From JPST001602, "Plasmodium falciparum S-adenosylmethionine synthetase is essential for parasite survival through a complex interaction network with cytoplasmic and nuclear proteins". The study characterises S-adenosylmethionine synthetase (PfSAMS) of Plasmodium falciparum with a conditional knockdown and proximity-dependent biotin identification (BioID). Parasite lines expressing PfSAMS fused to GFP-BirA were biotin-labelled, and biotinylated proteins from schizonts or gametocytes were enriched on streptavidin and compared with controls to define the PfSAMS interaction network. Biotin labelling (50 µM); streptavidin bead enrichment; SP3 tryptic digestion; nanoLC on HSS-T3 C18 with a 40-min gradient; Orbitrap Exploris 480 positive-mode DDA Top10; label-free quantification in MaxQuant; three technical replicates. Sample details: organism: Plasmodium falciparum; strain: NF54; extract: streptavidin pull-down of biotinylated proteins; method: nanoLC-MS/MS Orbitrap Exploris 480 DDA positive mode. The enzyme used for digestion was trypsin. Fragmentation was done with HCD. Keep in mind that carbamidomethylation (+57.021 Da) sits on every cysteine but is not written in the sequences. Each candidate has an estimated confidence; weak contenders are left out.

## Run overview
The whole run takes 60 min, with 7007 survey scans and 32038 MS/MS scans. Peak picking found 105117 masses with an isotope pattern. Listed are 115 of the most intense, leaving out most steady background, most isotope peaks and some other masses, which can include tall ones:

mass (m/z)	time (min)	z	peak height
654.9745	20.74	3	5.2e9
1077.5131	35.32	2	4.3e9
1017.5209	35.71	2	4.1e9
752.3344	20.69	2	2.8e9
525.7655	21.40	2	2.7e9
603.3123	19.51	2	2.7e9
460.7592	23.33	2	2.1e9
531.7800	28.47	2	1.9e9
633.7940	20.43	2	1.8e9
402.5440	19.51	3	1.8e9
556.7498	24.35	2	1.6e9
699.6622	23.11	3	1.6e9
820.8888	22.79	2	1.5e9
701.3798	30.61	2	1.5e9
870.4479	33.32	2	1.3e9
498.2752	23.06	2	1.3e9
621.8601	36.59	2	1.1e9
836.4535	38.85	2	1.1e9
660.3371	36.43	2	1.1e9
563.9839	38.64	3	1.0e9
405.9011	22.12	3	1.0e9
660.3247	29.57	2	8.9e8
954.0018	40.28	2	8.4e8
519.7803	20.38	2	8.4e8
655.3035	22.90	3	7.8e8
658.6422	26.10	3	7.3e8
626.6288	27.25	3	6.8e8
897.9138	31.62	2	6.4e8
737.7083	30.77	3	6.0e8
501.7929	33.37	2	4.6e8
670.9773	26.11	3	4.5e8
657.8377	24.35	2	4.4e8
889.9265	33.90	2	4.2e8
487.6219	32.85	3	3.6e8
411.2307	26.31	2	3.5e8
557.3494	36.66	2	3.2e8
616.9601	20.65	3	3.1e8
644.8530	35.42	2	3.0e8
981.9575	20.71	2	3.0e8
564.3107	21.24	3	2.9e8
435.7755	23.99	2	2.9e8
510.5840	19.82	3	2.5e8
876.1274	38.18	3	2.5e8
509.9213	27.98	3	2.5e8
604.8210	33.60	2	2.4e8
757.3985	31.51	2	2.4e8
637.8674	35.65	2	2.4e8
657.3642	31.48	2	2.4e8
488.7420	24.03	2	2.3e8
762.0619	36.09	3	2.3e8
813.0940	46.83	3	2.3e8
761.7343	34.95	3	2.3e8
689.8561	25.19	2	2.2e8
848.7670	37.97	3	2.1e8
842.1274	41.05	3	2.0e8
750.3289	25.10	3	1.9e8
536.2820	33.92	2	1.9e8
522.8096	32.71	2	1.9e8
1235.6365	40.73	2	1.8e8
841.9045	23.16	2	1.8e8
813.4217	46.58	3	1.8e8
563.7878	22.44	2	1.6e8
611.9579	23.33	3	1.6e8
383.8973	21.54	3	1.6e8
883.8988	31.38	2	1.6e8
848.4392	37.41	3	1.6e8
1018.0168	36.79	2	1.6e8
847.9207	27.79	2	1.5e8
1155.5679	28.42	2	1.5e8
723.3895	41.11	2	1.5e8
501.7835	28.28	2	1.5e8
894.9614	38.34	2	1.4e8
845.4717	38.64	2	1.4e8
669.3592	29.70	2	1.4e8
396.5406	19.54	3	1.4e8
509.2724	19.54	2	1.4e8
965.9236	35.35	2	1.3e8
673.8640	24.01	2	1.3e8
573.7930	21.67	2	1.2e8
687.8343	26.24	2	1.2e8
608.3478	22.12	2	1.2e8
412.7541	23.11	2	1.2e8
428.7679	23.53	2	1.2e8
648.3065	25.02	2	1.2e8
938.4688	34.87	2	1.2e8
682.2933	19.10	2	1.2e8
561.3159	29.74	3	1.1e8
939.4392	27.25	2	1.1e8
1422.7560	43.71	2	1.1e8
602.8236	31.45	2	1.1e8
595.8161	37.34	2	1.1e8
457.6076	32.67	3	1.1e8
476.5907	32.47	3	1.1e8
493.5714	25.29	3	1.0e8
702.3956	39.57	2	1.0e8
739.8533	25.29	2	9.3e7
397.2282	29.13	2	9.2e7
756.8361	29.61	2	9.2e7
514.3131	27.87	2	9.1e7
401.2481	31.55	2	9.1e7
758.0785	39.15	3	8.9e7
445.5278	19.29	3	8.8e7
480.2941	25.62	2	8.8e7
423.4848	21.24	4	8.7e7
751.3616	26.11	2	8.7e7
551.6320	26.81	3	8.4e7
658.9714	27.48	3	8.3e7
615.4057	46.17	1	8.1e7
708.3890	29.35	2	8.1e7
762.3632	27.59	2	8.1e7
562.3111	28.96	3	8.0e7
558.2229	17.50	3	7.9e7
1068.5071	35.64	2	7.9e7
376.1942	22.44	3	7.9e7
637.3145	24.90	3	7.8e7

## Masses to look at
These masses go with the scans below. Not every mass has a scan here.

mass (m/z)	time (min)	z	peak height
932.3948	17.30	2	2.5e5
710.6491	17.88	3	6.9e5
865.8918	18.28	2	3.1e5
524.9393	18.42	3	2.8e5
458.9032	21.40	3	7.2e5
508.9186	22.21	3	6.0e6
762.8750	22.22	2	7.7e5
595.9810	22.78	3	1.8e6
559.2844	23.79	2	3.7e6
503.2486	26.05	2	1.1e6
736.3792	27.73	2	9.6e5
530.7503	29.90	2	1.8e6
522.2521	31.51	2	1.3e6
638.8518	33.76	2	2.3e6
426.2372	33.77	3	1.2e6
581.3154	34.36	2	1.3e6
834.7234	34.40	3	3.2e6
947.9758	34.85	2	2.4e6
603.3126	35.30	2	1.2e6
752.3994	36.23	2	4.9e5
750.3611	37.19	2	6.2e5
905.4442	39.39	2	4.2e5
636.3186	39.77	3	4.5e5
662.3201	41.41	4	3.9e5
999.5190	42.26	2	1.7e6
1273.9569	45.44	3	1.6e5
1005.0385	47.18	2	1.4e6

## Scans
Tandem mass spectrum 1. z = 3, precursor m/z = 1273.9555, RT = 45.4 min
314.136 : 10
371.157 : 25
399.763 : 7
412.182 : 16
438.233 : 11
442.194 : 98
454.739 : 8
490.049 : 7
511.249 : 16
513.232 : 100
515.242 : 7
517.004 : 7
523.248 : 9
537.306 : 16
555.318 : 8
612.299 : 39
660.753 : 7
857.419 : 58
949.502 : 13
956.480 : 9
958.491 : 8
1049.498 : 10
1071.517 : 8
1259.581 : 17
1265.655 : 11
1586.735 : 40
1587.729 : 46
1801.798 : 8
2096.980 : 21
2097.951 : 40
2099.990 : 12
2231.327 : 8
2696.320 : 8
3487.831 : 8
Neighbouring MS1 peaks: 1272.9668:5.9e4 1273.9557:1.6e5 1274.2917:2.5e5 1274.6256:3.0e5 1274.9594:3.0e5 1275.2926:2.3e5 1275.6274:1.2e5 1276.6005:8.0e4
Annotated peaks: nothing assigned
Rank 1: unknown

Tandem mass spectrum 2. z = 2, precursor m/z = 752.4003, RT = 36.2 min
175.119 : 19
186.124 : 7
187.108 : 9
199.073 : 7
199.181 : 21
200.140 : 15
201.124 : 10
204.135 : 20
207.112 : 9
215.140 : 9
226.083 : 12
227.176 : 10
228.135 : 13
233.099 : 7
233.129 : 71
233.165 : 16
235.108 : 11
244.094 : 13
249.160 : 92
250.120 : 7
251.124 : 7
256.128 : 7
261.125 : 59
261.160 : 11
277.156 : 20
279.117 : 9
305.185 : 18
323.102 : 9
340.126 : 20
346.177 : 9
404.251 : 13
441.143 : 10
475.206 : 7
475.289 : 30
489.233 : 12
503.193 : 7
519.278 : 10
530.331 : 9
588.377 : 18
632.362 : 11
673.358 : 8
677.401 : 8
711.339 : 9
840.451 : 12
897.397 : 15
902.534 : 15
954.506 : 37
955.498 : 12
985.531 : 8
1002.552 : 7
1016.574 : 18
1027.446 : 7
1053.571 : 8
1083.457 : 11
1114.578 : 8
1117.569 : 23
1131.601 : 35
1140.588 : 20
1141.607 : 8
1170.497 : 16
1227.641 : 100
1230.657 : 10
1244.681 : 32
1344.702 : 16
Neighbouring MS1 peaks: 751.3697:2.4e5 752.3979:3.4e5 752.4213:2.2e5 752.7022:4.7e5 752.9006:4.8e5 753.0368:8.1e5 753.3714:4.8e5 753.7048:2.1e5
Annotated peaks: 1227.64 y10 | 249.16 a2 | 954.51 y7 | 277.16 b2 | 175.12 y1 | 840.45 y6 | 346.18 b3-H2O | 530.33 y4 | 1053.57 y8 | 677.40 y5
Rank 1: YISSVNYFLLER
Conf.: 0.99

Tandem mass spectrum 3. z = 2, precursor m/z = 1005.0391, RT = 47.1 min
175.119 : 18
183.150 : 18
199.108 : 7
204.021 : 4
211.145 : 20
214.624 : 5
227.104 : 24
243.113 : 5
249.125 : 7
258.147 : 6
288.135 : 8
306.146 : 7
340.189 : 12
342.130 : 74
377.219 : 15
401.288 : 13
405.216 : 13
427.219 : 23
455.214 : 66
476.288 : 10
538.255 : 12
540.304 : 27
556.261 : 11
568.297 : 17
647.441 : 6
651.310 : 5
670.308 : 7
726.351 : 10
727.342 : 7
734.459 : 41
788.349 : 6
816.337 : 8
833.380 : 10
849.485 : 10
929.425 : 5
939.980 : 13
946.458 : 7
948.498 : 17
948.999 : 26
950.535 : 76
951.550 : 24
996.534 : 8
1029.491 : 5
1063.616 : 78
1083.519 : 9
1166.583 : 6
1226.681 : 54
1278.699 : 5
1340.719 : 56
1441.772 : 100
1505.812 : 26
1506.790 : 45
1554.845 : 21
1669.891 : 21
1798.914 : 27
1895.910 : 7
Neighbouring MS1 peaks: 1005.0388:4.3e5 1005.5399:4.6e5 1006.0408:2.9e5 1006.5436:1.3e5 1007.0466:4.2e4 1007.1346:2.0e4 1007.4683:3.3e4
Annotated peaks: 1441.77 y12 | 1063.62 y9 | 950.54 y8 | 342.13 internal PED | 455.21 b4 | 1340.72 y11 | 1226.68 y10 | 734.46 y6 | 1798.91 y15 | 540.30 a5 | 949.00 y16(2+) 13C | 227.10 internal PE | 427.22 a4 | 1669.89 y14 | 1554.85 y13 | 211.15 b2 | 175.12 y1 | 183.15 a2 | 948.50 y16(2+) | 568.30 b5 | 401.29 y3 | 939.98 y16-NH3(2+) | 340.19 b3 | 556.26 internal PEDIT | 849.49 y7 | 996.53 precursor-NH3(2+) | 946.46 b8 | 670.31 internal PEDITN | 199.11 internal PE-CO | 929.43 b8-NH3
Rank 1: IPEDITNYITDSFVLLR
Conf.: 0.99

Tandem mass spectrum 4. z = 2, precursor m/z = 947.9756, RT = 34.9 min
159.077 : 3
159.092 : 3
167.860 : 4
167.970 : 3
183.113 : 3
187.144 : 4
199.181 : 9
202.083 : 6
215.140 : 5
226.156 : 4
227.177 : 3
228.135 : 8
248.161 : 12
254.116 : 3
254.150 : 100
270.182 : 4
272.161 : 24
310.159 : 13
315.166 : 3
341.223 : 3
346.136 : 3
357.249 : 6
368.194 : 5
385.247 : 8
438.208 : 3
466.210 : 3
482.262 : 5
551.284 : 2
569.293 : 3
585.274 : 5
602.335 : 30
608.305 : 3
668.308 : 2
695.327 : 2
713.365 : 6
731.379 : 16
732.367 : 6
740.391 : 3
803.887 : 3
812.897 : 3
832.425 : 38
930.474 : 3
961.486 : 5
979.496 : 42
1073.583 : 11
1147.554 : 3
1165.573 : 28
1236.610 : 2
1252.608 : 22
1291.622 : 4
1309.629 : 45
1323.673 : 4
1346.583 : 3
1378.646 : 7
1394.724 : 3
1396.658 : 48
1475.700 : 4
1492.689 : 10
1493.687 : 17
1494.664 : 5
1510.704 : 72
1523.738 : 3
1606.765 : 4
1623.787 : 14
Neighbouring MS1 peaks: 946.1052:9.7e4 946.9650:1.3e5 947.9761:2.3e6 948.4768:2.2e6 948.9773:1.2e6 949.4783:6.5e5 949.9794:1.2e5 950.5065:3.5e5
Annotated peaks: 254.15 b3-H2O | 1510.70 y11 | 1396.66 y10 | 1309.63 y9 | 979.50 y6 | 832.43 y5 | 602.34 y3 | 1165.57 y7 | 272.16 b3 | 1252.61 y8 | 1493.69 y11-NH3 | 731.38 y4 | 1623.79 y12 | 248.16 y2 | 1492.69 y11-H2O | 199.18 internal II-CO | 385.25 b4 | 228.14 internal IN | 1378.65 y10-H2O | 202.08 internal NS | 357.25 a4 | 713.37 y4-H2O | 585.27 internal TEK[Biotin] | 961.49 y6-H2O | 215.14 internal TI | 482.26 b5-NH3 | 1291.62 y9-H2O | 1606.77 y12-NH3 | 187.14 internal TI-CO | 803.89 y12-NH3(2+) | 159.08 b2 | 346.14 internal NSGS | 569.29 b6-NH3 | 1147.55 b11-NH3 | 227.18 internal II | 315.17 internal INS | 159.09 W immonium
Rank 1: GTIINSGSWFTEK[Biotin]TK
Conf.: 0.90

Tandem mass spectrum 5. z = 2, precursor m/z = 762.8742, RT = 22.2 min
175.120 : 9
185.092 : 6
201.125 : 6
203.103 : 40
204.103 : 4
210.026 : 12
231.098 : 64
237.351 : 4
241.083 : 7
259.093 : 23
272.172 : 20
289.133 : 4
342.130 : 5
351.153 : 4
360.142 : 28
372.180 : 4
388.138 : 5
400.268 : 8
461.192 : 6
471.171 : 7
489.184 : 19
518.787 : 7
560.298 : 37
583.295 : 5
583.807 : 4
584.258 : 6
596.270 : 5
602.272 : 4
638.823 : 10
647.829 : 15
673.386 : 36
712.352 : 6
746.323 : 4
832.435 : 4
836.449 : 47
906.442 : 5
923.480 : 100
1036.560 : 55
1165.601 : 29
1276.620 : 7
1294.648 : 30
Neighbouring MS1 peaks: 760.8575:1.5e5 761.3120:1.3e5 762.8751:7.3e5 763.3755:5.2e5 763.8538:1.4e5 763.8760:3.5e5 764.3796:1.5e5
Annotated peaks: 923.48 y7 | 231.10 b2 | 1036.56 y8 | 836.45 y6 | 203.10 a2 | 560.30 y4 | 673.39 y5 | 1294.65 y10 | 1165.60 y9 | 360.14 b3 | 259.09 internal EE | 272.17 y2 | 489.18 b4 | 647.83 y10(2+) | 638.82 y10-H2O(2+) | 175.12 y1 | 400.27 y3 | 518.79 y8(2+) | 241.08 internal EE-H2O | 471.17 b4-H2O | 461.19 a4 | 712.35 y11(2+) | 201.13 internal LS | 584.26 b5-H2O | 342.13 b3-H2O | 388.14 internal EEE | 906.44 y7-NH3 | 372.18 internal EEL | 602.27 b5 | 289.13 internal CK
Rank 1: TEEELSYICKPR
Conf.: 0.99

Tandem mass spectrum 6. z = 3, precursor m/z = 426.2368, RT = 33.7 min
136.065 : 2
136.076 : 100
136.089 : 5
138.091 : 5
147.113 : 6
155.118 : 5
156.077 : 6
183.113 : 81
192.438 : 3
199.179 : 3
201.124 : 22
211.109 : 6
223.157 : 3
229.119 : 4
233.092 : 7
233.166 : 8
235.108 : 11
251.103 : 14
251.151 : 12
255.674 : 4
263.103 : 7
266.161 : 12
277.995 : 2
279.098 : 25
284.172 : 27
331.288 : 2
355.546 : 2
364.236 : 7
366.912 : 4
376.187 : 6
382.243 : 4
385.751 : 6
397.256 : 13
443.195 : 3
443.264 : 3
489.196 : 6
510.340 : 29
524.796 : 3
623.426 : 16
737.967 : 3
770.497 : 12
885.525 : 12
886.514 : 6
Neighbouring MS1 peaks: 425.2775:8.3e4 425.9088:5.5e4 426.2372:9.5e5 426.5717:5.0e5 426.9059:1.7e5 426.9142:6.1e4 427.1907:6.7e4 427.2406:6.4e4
Annotated peaks: 136.08 Y immonium | 510.34 y4 | 284.17 y2 | 279.10 internal YD | 201.12 a2 | 623.43 y5 | 251.10 internal YD-CO | 397.26 y3 | 266.16 y2-H2O | 885.53 y7 | 251.15 internal LH | 770.50 y6 | 235.11 internal DF-CO | 364.24 internal LLH | 263.10 internal DF | 147.11 y1 | 376.19 internal DFI | 211.11 b2-H2O | 385.75 y6(2+) | 489.20 b4-H2O | 255.67 y4(2+) | 229.12 b2 | 223.16 internal LH-CO | 443.26 y7(2+) | 524.80 y8(2+)
Rank 1: EVYDFILLHK
Conf.: 0.99

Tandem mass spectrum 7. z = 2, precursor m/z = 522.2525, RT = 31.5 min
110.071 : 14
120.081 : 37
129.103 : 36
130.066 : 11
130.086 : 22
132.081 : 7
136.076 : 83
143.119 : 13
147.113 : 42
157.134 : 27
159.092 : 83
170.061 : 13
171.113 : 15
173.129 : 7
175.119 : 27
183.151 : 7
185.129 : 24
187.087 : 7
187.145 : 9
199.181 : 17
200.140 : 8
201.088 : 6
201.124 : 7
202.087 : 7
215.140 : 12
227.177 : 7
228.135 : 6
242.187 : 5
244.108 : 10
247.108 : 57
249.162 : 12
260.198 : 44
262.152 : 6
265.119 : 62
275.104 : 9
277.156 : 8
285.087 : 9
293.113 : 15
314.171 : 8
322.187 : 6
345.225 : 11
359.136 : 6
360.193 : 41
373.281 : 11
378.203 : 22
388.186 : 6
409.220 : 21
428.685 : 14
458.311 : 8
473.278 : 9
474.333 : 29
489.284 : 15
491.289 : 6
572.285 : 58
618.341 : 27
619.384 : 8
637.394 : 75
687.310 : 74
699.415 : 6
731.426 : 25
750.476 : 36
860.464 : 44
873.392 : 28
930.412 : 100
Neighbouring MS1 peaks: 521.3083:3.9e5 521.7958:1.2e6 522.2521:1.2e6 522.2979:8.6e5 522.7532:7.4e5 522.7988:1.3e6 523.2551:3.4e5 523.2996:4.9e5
Annotated peaks: 930.41 y7 | 159.09 W immonium | 136.08 Y immonium | 687.31 y5 | 572.29 y4 | 120.08 F immonium | 873.39 y6 | 175.12 y1 | 409.22 y3 | 171.11 b2 | 428.69 y6-NH3(2+) | 143.12 a2 | 322.19 y2 | 359.14 internal GWD
Rank 1: LGWDYSFR
Conf.: 0.99

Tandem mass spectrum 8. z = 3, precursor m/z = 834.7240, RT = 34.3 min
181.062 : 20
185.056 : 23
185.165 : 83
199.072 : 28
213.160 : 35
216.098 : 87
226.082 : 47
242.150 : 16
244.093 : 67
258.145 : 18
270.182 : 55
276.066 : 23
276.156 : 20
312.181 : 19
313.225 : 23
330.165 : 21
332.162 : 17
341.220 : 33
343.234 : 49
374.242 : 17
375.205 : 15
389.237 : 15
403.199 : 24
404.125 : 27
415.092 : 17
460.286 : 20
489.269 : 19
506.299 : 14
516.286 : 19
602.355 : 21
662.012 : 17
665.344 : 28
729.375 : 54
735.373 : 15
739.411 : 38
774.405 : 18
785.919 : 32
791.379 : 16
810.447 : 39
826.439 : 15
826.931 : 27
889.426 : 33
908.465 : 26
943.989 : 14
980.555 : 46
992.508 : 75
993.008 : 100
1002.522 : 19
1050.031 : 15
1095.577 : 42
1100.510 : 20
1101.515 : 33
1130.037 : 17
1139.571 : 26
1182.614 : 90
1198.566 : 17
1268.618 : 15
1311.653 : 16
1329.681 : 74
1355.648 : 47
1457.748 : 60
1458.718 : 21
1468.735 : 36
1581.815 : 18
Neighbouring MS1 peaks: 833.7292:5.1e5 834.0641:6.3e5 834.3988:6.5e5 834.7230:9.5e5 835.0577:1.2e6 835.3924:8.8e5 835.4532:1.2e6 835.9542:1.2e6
Annotated peaks: 993.01 y18(2+) 13C | 216.10 a2 | 992.51 y18(2+) | 244.09 b2 | 1355.65 y12 | 226.08 b2-H2O | 1468.74 y13 | 889.43 y8 | 826.93 y15(2+) | 404.13 b3 | 908.47 y16(2+) | 1139.57 y10 | 403.20 internal PAYA | 330.17 internal LSE | 276.16 y2 | 516.29 internal PAYAL | 1002.52 y9 | 1581.82 y14 | 258.15 y2-H2O | 774.41 y7 | 1130.04 y20(2+) | 332.16 internal PAY | 389.24 y3 | 1268.62 y11 | 1050.03 y19(2+) | 943.99 y17(2+)
Rank 1: NECDPAYALLSEHIDAENALEK
Conf.: 0.99

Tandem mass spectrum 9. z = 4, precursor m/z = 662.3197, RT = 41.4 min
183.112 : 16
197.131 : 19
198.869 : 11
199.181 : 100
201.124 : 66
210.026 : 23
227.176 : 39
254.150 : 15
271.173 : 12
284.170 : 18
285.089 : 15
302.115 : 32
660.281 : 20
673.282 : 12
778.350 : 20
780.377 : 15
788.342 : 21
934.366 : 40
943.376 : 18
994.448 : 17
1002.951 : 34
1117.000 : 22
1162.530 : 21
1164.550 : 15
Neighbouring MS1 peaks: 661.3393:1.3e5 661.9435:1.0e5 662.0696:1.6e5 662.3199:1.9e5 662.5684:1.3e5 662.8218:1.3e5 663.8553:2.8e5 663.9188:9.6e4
Annotated peaks: 199.18 a2 | 227.18 b2 | 1002.95 y16(2+) | 302.12 internal WD | 1117.00 y18(2+) | 1162.53 y9 | 788.34 y6 | 660.28 y5 | 284.17 y2 | 994.45 y16-NH3(2+) | 780.38 y12(2+)
Rank 1: LLWDINTDDFHIFNLQCDTHK via the M+1 peak
Conf.: 0.90

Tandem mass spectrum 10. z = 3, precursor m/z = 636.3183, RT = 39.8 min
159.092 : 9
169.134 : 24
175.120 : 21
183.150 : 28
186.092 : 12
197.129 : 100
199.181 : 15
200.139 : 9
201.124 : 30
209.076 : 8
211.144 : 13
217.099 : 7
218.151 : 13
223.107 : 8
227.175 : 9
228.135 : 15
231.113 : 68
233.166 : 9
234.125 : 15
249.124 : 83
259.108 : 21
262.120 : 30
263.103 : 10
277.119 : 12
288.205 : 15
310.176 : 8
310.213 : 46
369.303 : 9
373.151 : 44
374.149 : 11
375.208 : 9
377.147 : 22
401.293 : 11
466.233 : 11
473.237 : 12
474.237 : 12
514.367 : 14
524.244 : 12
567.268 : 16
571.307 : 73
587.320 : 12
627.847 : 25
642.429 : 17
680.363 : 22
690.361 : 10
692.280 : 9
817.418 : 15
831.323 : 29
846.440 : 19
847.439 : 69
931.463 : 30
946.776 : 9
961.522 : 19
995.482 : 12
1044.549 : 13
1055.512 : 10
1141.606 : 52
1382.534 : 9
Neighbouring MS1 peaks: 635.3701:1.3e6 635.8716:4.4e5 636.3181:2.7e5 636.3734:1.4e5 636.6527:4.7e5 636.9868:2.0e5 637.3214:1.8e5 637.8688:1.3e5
Annotated peaks: 249.12 a2 | 571.31 y10(2+) | 1141.61 y10 | 373.15 b3-H2O | 931.46 y8 | 201.12 y2-NH3 | 627.85 y11(2+) | 680.36 y6 | 377.15 internal NFD | 259.11 b2-H2O | 817.42 y7 | 1044.55 y9 | 218.15 y2 | 473.24 internal FDLP | 277.12 b2 | 466.23 y8(2+) | 690.36 internal PINHLD | 200.14 y2-H2O
Rank 1: EFNFDLPINHLDSFAK
Conf.: 0.99

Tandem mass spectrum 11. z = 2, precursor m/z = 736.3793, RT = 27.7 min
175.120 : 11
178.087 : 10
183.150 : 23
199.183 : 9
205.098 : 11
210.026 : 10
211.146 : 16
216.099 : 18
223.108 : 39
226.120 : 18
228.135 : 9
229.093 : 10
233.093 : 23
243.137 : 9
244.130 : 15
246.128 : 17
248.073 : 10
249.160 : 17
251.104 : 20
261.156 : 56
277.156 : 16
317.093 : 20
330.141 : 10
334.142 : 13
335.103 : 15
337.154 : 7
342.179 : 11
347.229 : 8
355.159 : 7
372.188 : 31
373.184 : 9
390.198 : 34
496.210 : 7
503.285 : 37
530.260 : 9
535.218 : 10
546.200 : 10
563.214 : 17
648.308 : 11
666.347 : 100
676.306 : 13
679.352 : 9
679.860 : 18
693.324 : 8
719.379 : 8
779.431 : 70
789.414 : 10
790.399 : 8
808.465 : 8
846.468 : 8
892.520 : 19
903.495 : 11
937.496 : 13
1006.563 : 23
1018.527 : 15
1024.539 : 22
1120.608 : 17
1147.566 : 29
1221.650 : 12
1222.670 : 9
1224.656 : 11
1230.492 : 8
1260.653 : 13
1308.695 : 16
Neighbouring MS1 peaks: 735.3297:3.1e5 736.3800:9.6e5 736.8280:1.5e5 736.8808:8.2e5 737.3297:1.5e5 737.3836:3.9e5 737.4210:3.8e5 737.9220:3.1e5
Annotated peaks: 666.35 y5 | 779.43 y6 | 261.16 y2 | 223.11 a2 | 503.29 y4 | 390.20 y3 | 372.19 y3-H2O | 1006.56 y8 | 233.09 b2-H2O | 251.10 b2 | 892.52 y7 | 216.10 internal TN | 1120.61 y9 | 249.16 internal IY-CO | 563.21 b5-NH3 | 277.16 internal IY | 1308.70 y11 | 244.13 y2-NH3 | 334.14 b3-H2O | 676.31 b6-NH3 | 1221.65 y10 | 342.18 internal NNL | 330.14 internal TNN | 229.09 internal NN | 228.14 internal NL | 243.14 internal IE | 693.32 b6
Rank 1: YSTNNLIYIENK
Conf.: 0.99
Probably co-isolated: IPIEDGSGEVVLSR (2+, m/z 735.90): 175.12 y1 | 211.15 b2 | 846.47 y8 | 903.50 y9 | 1018.53 y10 | 1147.57 y11 | 1260.65 y12

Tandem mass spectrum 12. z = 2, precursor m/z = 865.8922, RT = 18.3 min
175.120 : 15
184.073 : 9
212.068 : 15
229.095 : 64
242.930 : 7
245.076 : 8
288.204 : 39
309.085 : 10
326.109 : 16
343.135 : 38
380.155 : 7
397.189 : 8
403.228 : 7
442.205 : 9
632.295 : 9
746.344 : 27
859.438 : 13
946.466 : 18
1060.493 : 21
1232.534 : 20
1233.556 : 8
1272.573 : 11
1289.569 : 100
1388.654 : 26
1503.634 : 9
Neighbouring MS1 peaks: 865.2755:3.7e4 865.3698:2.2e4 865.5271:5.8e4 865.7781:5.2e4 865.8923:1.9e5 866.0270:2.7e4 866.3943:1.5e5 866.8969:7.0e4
Annotated peaks: nothing assigned
Rank 1: unassigned

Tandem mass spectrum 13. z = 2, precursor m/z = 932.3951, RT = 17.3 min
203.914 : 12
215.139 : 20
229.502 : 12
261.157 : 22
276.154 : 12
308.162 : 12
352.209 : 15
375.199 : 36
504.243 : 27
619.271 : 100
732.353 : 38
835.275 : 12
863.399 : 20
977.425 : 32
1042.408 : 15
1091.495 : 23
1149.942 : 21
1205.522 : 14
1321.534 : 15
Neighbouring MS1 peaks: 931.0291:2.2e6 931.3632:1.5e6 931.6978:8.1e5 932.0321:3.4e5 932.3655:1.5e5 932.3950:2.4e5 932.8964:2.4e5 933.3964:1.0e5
Annotated peaks: 619.27 y5 | 732.35 y6 | 375.20 y3 | 977.43 y8 | 504.24 y4 | 1091.50 y9 | 261.16 y2 | 863.40 y7 | 1205.52 y10
Rank 1: LSDDNNNNNMIDENNK
Conf.: 0.99

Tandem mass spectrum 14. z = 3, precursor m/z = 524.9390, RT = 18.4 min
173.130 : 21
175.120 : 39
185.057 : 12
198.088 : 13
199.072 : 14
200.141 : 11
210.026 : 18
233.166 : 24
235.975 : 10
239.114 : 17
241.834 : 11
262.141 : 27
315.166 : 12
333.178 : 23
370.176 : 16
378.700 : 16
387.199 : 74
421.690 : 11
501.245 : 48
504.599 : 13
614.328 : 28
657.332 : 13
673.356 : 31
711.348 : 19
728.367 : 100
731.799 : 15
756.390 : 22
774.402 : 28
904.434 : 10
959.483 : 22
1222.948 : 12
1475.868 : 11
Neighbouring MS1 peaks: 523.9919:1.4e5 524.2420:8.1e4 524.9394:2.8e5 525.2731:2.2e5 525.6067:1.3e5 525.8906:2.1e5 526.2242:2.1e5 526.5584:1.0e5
Annotated peaks: 728.37 y6 | 387.20 y3 | 501.25 y4 | 175.12 y1 | 673.36 b6 | 774.40 b7 | 614.33 y5 | 756.39 b7-H2O | 959.48 b9 | 711.35 y6-NH3 | 378.70 b7-H2O(2+) | 370.18 y3-NH3
Rank 1: KLTDTNTANLNPDR
Conf.: 0.99

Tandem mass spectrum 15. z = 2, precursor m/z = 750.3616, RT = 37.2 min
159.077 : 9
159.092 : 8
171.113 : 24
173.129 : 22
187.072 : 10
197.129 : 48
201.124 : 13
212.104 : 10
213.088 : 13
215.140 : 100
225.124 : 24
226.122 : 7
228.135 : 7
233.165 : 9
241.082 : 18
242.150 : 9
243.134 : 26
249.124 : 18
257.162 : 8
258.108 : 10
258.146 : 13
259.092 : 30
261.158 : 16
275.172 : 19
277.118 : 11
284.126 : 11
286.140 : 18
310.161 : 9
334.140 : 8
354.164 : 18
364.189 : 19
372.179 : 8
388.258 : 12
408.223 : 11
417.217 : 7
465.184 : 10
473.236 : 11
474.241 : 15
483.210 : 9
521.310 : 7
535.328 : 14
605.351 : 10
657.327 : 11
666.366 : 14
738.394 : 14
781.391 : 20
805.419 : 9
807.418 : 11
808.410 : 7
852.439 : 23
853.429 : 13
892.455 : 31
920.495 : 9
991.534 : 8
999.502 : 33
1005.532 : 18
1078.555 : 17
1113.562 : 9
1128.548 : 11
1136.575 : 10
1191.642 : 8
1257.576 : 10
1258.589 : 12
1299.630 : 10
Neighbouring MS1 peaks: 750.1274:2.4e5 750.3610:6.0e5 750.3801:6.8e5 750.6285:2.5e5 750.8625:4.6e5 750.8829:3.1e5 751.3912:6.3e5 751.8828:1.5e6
Annotated peaks: 215.14 a2 | 999.50 y8 | 243.13 b2 | 225.12 b2-H2O | 852.44 y7 | 781.39 y6 | 275.17 y2 | 354.16 b3-H2O | 666.37 y5 | 535.33 y4 | 258.15 y2-NH3 | 388.26 y3 | 1258.59 y10 13C | 1128.55 y9 | 1257.58 y10 | 465.18 internal FADM | 483.21 b4-H2O | 334.14 internal FAD | 372.18 b3 | 257.16 y2-H2O
Rank 1: EIEEFADMFIQK
Conf.: 0.99

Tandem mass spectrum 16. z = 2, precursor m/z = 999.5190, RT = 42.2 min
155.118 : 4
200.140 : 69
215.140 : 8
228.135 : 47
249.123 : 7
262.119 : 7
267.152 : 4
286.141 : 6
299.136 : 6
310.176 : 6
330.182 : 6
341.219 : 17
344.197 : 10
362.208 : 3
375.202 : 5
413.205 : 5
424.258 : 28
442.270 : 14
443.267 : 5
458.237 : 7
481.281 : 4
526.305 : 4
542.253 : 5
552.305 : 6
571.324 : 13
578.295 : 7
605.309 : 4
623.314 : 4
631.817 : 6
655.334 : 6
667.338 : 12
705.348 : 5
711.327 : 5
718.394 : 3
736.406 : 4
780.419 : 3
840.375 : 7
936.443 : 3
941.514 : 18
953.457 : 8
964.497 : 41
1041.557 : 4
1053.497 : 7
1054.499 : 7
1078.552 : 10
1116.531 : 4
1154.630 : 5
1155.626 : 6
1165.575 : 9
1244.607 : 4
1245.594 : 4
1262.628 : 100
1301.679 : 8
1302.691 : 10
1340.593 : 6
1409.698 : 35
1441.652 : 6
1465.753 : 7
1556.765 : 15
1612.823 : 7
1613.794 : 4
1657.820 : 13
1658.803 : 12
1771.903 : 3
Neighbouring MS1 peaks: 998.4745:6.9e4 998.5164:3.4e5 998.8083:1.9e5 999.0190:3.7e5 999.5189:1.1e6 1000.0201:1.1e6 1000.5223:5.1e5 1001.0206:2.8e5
Annotated peaks: 1262.63 y11 | 200.14 a2 | 228.14 b2 | 964.50 y8 | 1409.70 y12 | 424.26 b4-H2O | 341.22 b3 | 1556.77 y13 | 442.27 b4 | 571.32 b5-H2O | 1657.82 y14 | 667.34 y5 | 344.20 internal LTF-H2O | 1078.55 y9 | 1165.58 y10 | 215.14 internal LT | 249.12 internal TF | 631.82 y11(2+) | 552.31 y4 | 655.33 internal PSIDEI | 310.18 y2 | 299.14 internal PSN | 413.21 internal PSID | 705.35 y12(2+) | 1244.61 y11-H2O | 736.41 b6 | 1245.59 y11-NH3 | 780.42 y6 | 718.39 b6-H2O | 362.21 internal LTF
Rank 1: NILTFFPSNPSIDEIYK
Conf.: 0.99

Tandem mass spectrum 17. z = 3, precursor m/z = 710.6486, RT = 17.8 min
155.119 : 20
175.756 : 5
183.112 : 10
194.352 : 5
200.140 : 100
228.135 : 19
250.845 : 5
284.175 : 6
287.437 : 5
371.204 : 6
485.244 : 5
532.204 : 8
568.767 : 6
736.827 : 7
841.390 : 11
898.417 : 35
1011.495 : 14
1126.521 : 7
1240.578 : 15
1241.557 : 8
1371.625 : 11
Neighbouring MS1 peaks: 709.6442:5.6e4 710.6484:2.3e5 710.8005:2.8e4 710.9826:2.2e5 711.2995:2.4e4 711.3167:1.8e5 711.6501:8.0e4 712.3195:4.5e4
Annotated peaks: 200.14 a2 | 898.42 y8 | 228.14 b2 | 1240.58 y11 | 1011.50 y9 | 841.39 y7 | 1371.63 y12 | 1126.52 y10 | 736.83 y13(2+) | 371.20 y3 | 284.18 y2 | 485.24 y4
Rank 1: NIDSNNTMNDLGNNQNSHK
Conf.: 0.99

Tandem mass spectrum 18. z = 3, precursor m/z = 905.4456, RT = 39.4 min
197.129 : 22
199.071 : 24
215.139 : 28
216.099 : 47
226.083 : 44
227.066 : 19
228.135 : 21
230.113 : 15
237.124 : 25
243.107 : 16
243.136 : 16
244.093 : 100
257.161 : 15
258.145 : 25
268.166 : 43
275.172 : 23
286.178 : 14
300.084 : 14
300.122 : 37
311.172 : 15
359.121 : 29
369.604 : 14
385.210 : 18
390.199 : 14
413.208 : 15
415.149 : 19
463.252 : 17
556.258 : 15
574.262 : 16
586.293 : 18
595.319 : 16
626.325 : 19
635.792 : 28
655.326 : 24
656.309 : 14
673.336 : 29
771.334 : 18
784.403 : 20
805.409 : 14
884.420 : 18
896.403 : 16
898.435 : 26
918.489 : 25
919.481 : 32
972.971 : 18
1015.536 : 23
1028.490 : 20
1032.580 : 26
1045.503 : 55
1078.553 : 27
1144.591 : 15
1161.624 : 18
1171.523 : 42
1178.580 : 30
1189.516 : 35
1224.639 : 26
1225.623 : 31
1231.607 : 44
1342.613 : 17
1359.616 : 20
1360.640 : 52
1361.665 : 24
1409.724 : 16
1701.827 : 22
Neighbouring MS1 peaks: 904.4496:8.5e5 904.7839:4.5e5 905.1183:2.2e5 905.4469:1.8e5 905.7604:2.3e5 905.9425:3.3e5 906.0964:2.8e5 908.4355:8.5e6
Annotated peaks: nothing assigned
Rank 1: unknown

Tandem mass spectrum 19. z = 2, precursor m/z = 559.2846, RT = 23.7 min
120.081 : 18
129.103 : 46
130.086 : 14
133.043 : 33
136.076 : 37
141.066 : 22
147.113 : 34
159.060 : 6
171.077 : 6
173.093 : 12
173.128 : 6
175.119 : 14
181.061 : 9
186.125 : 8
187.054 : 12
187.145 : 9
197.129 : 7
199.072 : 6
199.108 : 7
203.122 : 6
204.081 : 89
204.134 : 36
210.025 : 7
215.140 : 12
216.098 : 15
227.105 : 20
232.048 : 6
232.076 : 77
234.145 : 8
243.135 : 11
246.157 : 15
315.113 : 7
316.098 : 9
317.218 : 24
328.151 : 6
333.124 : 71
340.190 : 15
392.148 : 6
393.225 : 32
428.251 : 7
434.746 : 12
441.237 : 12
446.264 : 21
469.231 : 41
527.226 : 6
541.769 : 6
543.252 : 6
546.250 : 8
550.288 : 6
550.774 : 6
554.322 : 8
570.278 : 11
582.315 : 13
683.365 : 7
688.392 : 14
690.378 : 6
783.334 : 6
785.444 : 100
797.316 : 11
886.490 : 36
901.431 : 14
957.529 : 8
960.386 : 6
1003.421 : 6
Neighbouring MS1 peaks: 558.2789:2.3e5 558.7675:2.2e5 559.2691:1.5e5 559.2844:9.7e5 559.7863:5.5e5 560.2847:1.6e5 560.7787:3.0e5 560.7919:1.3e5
Annotated peaks: 785.44 y7 | 204.08 a2 | 232.08 b2 | 333.12 b3 | 129.10 y1-H2O | 469.23 internal PEIE | 204.13 y2 | 886.49 y8 | 147.11 y1 | 133.04 a1 | 393.23 y7(2+) | 317.22 y3 | 446.26 y4 | 227.11 internal PE | 340.19 internal PEI | 688.39 y6 | 130.09 y1-NH3 | 582.32 internal PEIEI | 434.75 y8-H2O(2+) | 215.14 internal EI-CO | 441.24 internal TPEI | 173.09 internal AT | 243.14 internal EI | 957.53 y9 | 186.13 y2-H2O | 199.11 internal TP | 428.25 y4-H2O | 315.11 b3-H2O | 550.77 precursor-NH3(2+) | 783.33 b7-H2O | 328.15 internal TPE
Rank 1: CATPEIEIGK
Conf.: 0.99

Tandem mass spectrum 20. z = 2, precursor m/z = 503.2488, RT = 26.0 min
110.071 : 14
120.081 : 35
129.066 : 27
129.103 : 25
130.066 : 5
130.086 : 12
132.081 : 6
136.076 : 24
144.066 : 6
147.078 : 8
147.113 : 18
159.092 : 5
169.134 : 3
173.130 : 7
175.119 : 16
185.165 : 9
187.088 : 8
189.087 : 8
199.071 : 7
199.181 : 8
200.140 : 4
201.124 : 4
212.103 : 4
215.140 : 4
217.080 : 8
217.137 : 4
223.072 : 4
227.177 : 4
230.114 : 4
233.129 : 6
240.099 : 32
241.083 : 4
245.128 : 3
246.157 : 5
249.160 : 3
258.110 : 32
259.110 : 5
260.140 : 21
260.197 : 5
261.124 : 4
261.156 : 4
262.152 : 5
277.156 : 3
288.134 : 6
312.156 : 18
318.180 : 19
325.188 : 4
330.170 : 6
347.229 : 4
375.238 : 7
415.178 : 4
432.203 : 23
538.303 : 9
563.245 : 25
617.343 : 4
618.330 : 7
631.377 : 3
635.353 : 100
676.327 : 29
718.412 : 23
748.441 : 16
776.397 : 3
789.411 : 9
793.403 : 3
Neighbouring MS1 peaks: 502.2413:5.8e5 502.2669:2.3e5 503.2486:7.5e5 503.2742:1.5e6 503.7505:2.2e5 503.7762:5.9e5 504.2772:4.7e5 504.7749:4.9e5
Annotated peaks: 676.33 y5 | 563.25 y4 | 432.20 y3 | 312.16 b3-H2O | 175.12 y1 | 789.41 y6 | 217.08 b2 | 189.09 a2 | 199.07 b2-H2O | 330.17 b3 | 415.18 y3-NH3
Rank 1: DTLLMPCR
Conf.: 0.99

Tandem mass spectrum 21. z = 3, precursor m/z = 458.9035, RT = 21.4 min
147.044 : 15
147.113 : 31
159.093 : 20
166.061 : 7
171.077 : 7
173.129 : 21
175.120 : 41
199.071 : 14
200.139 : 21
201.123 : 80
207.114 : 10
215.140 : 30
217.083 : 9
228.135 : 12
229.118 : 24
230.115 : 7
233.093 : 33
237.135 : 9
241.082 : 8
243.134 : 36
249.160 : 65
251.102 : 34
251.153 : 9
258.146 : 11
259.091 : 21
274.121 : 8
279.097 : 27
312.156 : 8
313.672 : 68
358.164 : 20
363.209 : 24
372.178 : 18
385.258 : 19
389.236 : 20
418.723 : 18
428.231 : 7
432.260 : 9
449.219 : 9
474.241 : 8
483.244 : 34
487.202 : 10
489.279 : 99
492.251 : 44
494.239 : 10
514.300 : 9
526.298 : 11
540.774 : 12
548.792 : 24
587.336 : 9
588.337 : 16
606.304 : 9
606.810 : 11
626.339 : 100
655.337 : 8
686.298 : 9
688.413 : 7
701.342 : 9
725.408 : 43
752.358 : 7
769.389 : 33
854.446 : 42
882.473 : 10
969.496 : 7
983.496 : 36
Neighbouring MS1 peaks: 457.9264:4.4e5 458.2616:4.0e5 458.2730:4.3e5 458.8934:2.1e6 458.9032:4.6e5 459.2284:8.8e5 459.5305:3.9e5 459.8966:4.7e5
Annotated peaks: 249.16 a2 | 769.39 y6 | 147.11 y1 | 389.24 y3 | 540.77 y9-H2O(2+) | 526.30 y4 | 258.15 y2-H2O | 882.47 y7 | 606.30 b5 | 655.34 y5 | 752.36 y6-NH3 | 969.50 y8
Rank 1: YIESINEHLEK
Conf.: 0.99
Probably co-isolated: YDIEEVHGSGIR (3+, m/z 458.89): 175.12 y1 | 279.10 b2 | 489.28 y5 | 626.34 y6 | 725.41 y7 | 854.45 y8

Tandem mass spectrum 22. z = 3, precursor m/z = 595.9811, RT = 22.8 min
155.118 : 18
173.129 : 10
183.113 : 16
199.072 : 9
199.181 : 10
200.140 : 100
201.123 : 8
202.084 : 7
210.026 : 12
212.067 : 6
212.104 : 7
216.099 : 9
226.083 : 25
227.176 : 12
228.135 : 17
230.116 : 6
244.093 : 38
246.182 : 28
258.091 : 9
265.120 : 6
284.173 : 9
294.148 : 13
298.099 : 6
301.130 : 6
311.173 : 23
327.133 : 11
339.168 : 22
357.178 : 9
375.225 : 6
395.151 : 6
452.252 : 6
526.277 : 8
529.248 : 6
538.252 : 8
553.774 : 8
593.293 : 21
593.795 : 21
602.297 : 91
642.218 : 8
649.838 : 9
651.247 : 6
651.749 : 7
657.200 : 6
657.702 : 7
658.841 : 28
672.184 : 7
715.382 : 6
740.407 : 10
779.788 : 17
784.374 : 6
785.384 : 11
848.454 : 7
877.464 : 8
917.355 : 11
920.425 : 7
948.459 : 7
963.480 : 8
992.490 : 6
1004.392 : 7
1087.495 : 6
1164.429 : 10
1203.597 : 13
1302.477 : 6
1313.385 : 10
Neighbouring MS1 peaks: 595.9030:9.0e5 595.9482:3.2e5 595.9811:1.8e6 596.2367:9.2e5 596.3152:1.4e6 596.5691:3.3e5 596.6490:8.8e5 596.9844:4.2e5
Annotated peaks: 200.14 internal NI-CO | 602.30 y10(2+) | 244.09 b2 | 658.84 y11(2+) | 226.08 b2-H2O | 339.17 b3-H2O | 593.80 y10-H2O(2+) 13C | 593.29 y10-H2O(2+) | 228.14 internal NI | 1203.60 y10 | 227.18 internal IL | 327.13 internal PND | 199.18 internal IL-CO | 740.41 y6 | 357.18 b3 | 284.17 y2 | 216.10 a2 | 649.84 y11-H2O(2+) | 553.77 y9(2+) | 877.46 y7 | 526.28 y4 | 212.10 internal PN | 992.49 y8 | 715.38 y12(2+) | 452.25 b4-H2O
Rank 1: ENILLPNDHTINQHK
Conf.: 0.99

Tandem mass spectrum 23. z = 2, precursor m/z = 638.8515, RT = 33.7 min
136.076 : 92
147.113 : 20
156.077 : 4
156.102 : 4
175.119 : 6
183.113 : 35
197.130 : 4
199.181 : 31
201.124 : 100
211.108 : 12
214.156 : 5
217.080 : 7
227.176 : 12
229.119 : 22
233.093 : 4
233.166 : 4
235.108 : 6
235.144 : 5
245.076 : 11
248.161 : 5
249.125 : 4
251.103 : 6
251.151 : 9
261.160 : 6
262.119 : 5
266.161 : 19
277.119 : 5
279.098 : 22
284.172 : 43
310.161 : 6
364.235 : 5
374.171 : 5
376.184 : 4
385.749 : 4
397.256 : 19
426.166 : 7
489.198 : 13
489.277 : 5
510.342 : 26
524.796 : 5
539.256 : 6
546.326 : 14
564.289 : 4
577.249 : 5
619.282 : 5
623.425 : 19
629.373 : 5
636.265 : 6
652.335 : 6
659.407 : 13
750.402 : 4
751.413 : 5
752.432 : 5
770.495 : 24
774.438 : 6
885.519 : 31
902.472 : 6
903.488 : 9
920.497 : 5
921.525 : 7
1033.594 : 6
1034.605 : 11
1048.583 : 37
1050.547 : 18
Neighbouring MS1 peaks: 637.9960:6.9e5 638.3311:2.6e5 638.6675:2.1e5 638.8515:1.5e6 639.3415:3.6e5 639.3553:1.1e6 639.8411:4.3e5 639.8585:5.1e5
The same neutral mass as scan 6, at another charge and at about the same time. Recurring here: scan 6's y2, y3, y4, y5, y6, y6(2+), y7 and y8(2+).
Annotated peaks: 201.12 a2 | 136.08 Y immonium | 284.17 y2 | 1048.58 y8 | 885.52 y7 | 199.18 internal IL-CO | 510.34 y4 | 770.50 y6 | 229.12 b2 | 279.10 internal YD | 147.11 y1 | 266.16 y2-H2O | 397.26 y3 | 623.43 y5 | 489.20 b4-H2O | 211.11 b2-H2O | 227.18 internal IL | 251.15 internal LH | 426.17 internal YDF | 251.10 internal YD-CO | 261.16 internal FI | 636.27 b5-H2O | 374.17 b3-H2O | 524.80 y8(2+) | 364.24 internal LLH | 233.17 internal FI-CO | 385.75 y6(2+)
Rank 1: EVYDFILLHK
Conf.: 0.99

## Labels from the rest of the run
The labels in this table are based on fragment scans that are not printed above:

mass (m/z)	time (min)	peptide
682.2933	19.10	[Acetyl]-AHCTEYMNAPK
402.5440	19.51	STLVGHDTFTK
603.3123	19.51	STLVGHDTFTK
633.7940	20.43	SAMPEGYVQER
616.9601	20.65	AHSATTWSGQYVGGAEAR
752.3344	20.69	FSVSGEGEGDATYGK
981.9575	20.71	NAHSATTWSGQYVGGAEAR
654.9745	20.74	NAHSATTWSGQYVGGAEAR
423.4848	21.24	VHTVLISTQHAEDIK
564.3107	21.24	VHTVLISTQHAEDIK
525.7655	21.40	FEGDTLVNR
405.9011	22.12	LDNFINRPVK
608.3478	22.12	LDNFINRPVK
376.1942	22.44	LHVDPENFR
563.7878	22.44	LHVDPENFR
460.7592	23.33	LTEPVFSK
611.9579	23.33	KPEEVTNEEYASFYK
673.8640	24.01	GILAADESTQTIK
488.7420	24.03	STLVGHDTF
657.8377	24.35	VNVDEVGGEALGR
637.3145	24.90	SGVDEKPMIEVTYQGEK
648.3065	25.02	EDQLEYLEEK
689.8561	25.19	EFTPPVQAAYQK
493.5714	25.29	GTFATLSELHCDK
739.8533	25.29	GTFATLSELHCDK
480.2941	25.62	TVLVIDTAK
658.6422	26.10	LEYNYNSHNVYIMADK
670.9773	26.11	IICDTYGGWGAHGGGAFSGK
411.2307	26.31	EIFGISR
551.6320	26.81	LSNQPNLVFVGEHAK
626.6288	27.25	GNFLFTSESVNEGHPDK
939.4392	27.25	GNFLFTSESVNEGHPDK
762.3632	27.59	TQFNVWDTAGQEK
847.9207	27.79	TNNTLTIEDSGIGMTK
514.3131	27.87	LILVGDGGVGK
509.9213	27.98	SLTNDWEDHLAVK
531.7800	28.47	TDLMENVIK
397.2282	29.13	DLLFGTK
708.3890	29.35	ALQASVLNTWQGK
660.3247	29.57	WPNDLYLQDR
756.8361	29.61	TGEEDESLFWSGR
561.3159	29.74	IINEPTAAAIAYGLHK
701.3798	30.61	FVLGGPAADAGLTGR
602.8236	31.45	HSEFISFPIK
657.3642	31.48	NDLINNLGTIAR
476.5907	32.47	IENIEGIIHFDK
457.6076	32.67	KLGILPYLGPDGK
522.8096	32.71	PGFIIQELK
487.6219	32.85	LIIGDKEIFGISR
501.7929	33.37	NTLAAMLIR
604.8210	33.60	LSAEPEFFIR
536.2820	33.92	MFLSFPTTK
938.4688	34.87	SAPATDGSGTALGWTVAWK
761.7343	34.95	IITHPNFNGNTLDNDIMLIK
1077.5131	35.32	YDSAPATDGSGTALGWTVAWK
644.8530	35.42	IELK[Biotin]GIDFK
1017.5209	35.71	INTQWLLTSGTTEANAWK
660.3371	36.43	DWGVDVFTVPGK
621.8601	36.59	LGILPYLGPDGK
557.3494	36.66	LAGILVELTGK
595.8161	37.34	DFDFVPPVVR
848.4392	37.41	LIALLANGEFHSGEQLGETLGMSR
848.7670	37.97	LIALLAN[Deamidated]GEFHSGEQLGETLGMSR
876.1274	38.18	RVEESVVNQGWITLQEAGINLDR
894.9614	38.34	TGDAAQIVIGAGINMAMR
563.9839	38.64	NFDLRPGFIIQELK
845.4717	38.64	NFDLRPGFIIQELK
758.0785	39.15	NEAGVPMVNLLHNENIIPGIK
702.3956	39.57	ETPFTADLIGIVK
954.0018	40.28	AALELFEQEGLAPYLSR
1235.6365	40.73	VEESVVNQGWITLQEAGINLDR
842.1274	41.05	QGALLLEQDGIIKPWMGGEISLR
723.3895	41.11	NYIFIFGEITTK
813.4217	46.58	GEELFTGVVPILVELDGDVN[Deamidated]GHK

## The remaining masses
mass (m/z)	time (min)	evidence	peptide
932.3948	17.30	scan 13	LSDDNNNNNMIDENNK
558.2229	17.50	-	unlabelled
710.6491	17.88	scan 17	NIDSNNTMNDLGNNQNSHK
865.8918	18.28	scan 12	unlabelled
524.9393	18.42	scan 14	KLTDTNTANLNPDR
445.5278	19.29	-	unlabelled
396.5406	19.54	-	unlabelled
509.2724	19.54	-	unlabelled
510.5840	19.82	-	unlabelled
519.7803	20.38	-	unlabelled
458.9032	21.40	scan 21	YIESINEHLEK
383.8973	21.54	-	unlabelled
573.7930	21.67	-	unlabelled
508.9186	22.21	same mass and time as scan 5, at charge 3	TEEELSYICKPR
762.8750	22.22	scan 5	TEEELSYICKPR
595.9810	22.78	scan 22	ENILLPNDHTINQHK
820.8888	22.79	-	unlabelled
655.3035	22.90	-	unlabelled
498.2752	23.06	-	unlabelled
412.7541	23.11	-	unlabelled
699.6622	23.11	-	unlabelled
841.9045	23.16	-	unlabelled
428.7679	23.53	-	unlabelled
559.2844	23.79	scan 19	CATPEIEIGK
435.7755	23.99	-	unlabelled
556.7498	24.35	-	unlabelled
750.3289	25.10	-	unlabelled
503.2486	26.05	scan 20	DTLLMPCR
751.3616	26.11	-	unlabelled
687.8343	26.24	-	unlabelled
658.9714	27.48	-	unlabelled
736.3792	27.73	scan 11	YSTNNLIYIENK
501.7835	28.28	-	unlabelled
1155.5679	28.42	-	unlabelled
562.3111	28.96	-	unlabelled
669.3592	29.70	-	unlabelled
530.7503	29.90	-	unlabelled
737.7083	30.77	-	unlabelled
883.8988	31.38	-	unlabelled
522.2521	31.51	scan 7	LGWDYSFR
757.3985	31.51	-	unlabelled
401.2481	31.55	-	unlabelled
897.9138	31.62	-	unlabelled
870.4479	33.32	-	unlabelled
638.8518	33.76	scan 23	EVYDFILLHK
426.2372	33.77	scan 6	EVYDFILLHK
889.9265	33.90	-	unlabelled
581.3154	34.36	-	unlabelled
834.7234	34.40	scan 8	NECDPAYALLSEHIDAENALEK
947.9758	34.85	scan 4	GTIINSGSWFTEK[Biotin]TK
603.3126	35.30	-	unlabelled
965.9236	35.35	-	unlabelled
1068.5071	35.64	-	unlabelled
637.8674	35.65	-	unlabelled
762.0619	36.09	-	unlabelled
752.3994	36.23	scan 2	YISSVNYFLLER
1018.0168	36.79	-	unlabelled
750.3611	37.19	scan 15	EIEEFADMFIQK
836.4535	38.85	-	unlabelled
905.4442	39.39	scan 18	unlabelled
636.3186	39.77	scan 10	EFNFDLPINHLDSFAK
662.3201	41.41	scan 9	LLWDINTDDFHIFNLQCDTHK via the M+1 peak
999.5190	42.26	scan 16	NILTFFPSNPSIDEIYK
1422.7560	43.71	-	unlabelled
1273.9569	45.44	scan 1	unlabelled
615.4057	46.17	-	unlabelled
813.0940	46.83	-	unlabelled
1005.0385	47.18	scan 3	IPEDITNYITDSFVLLR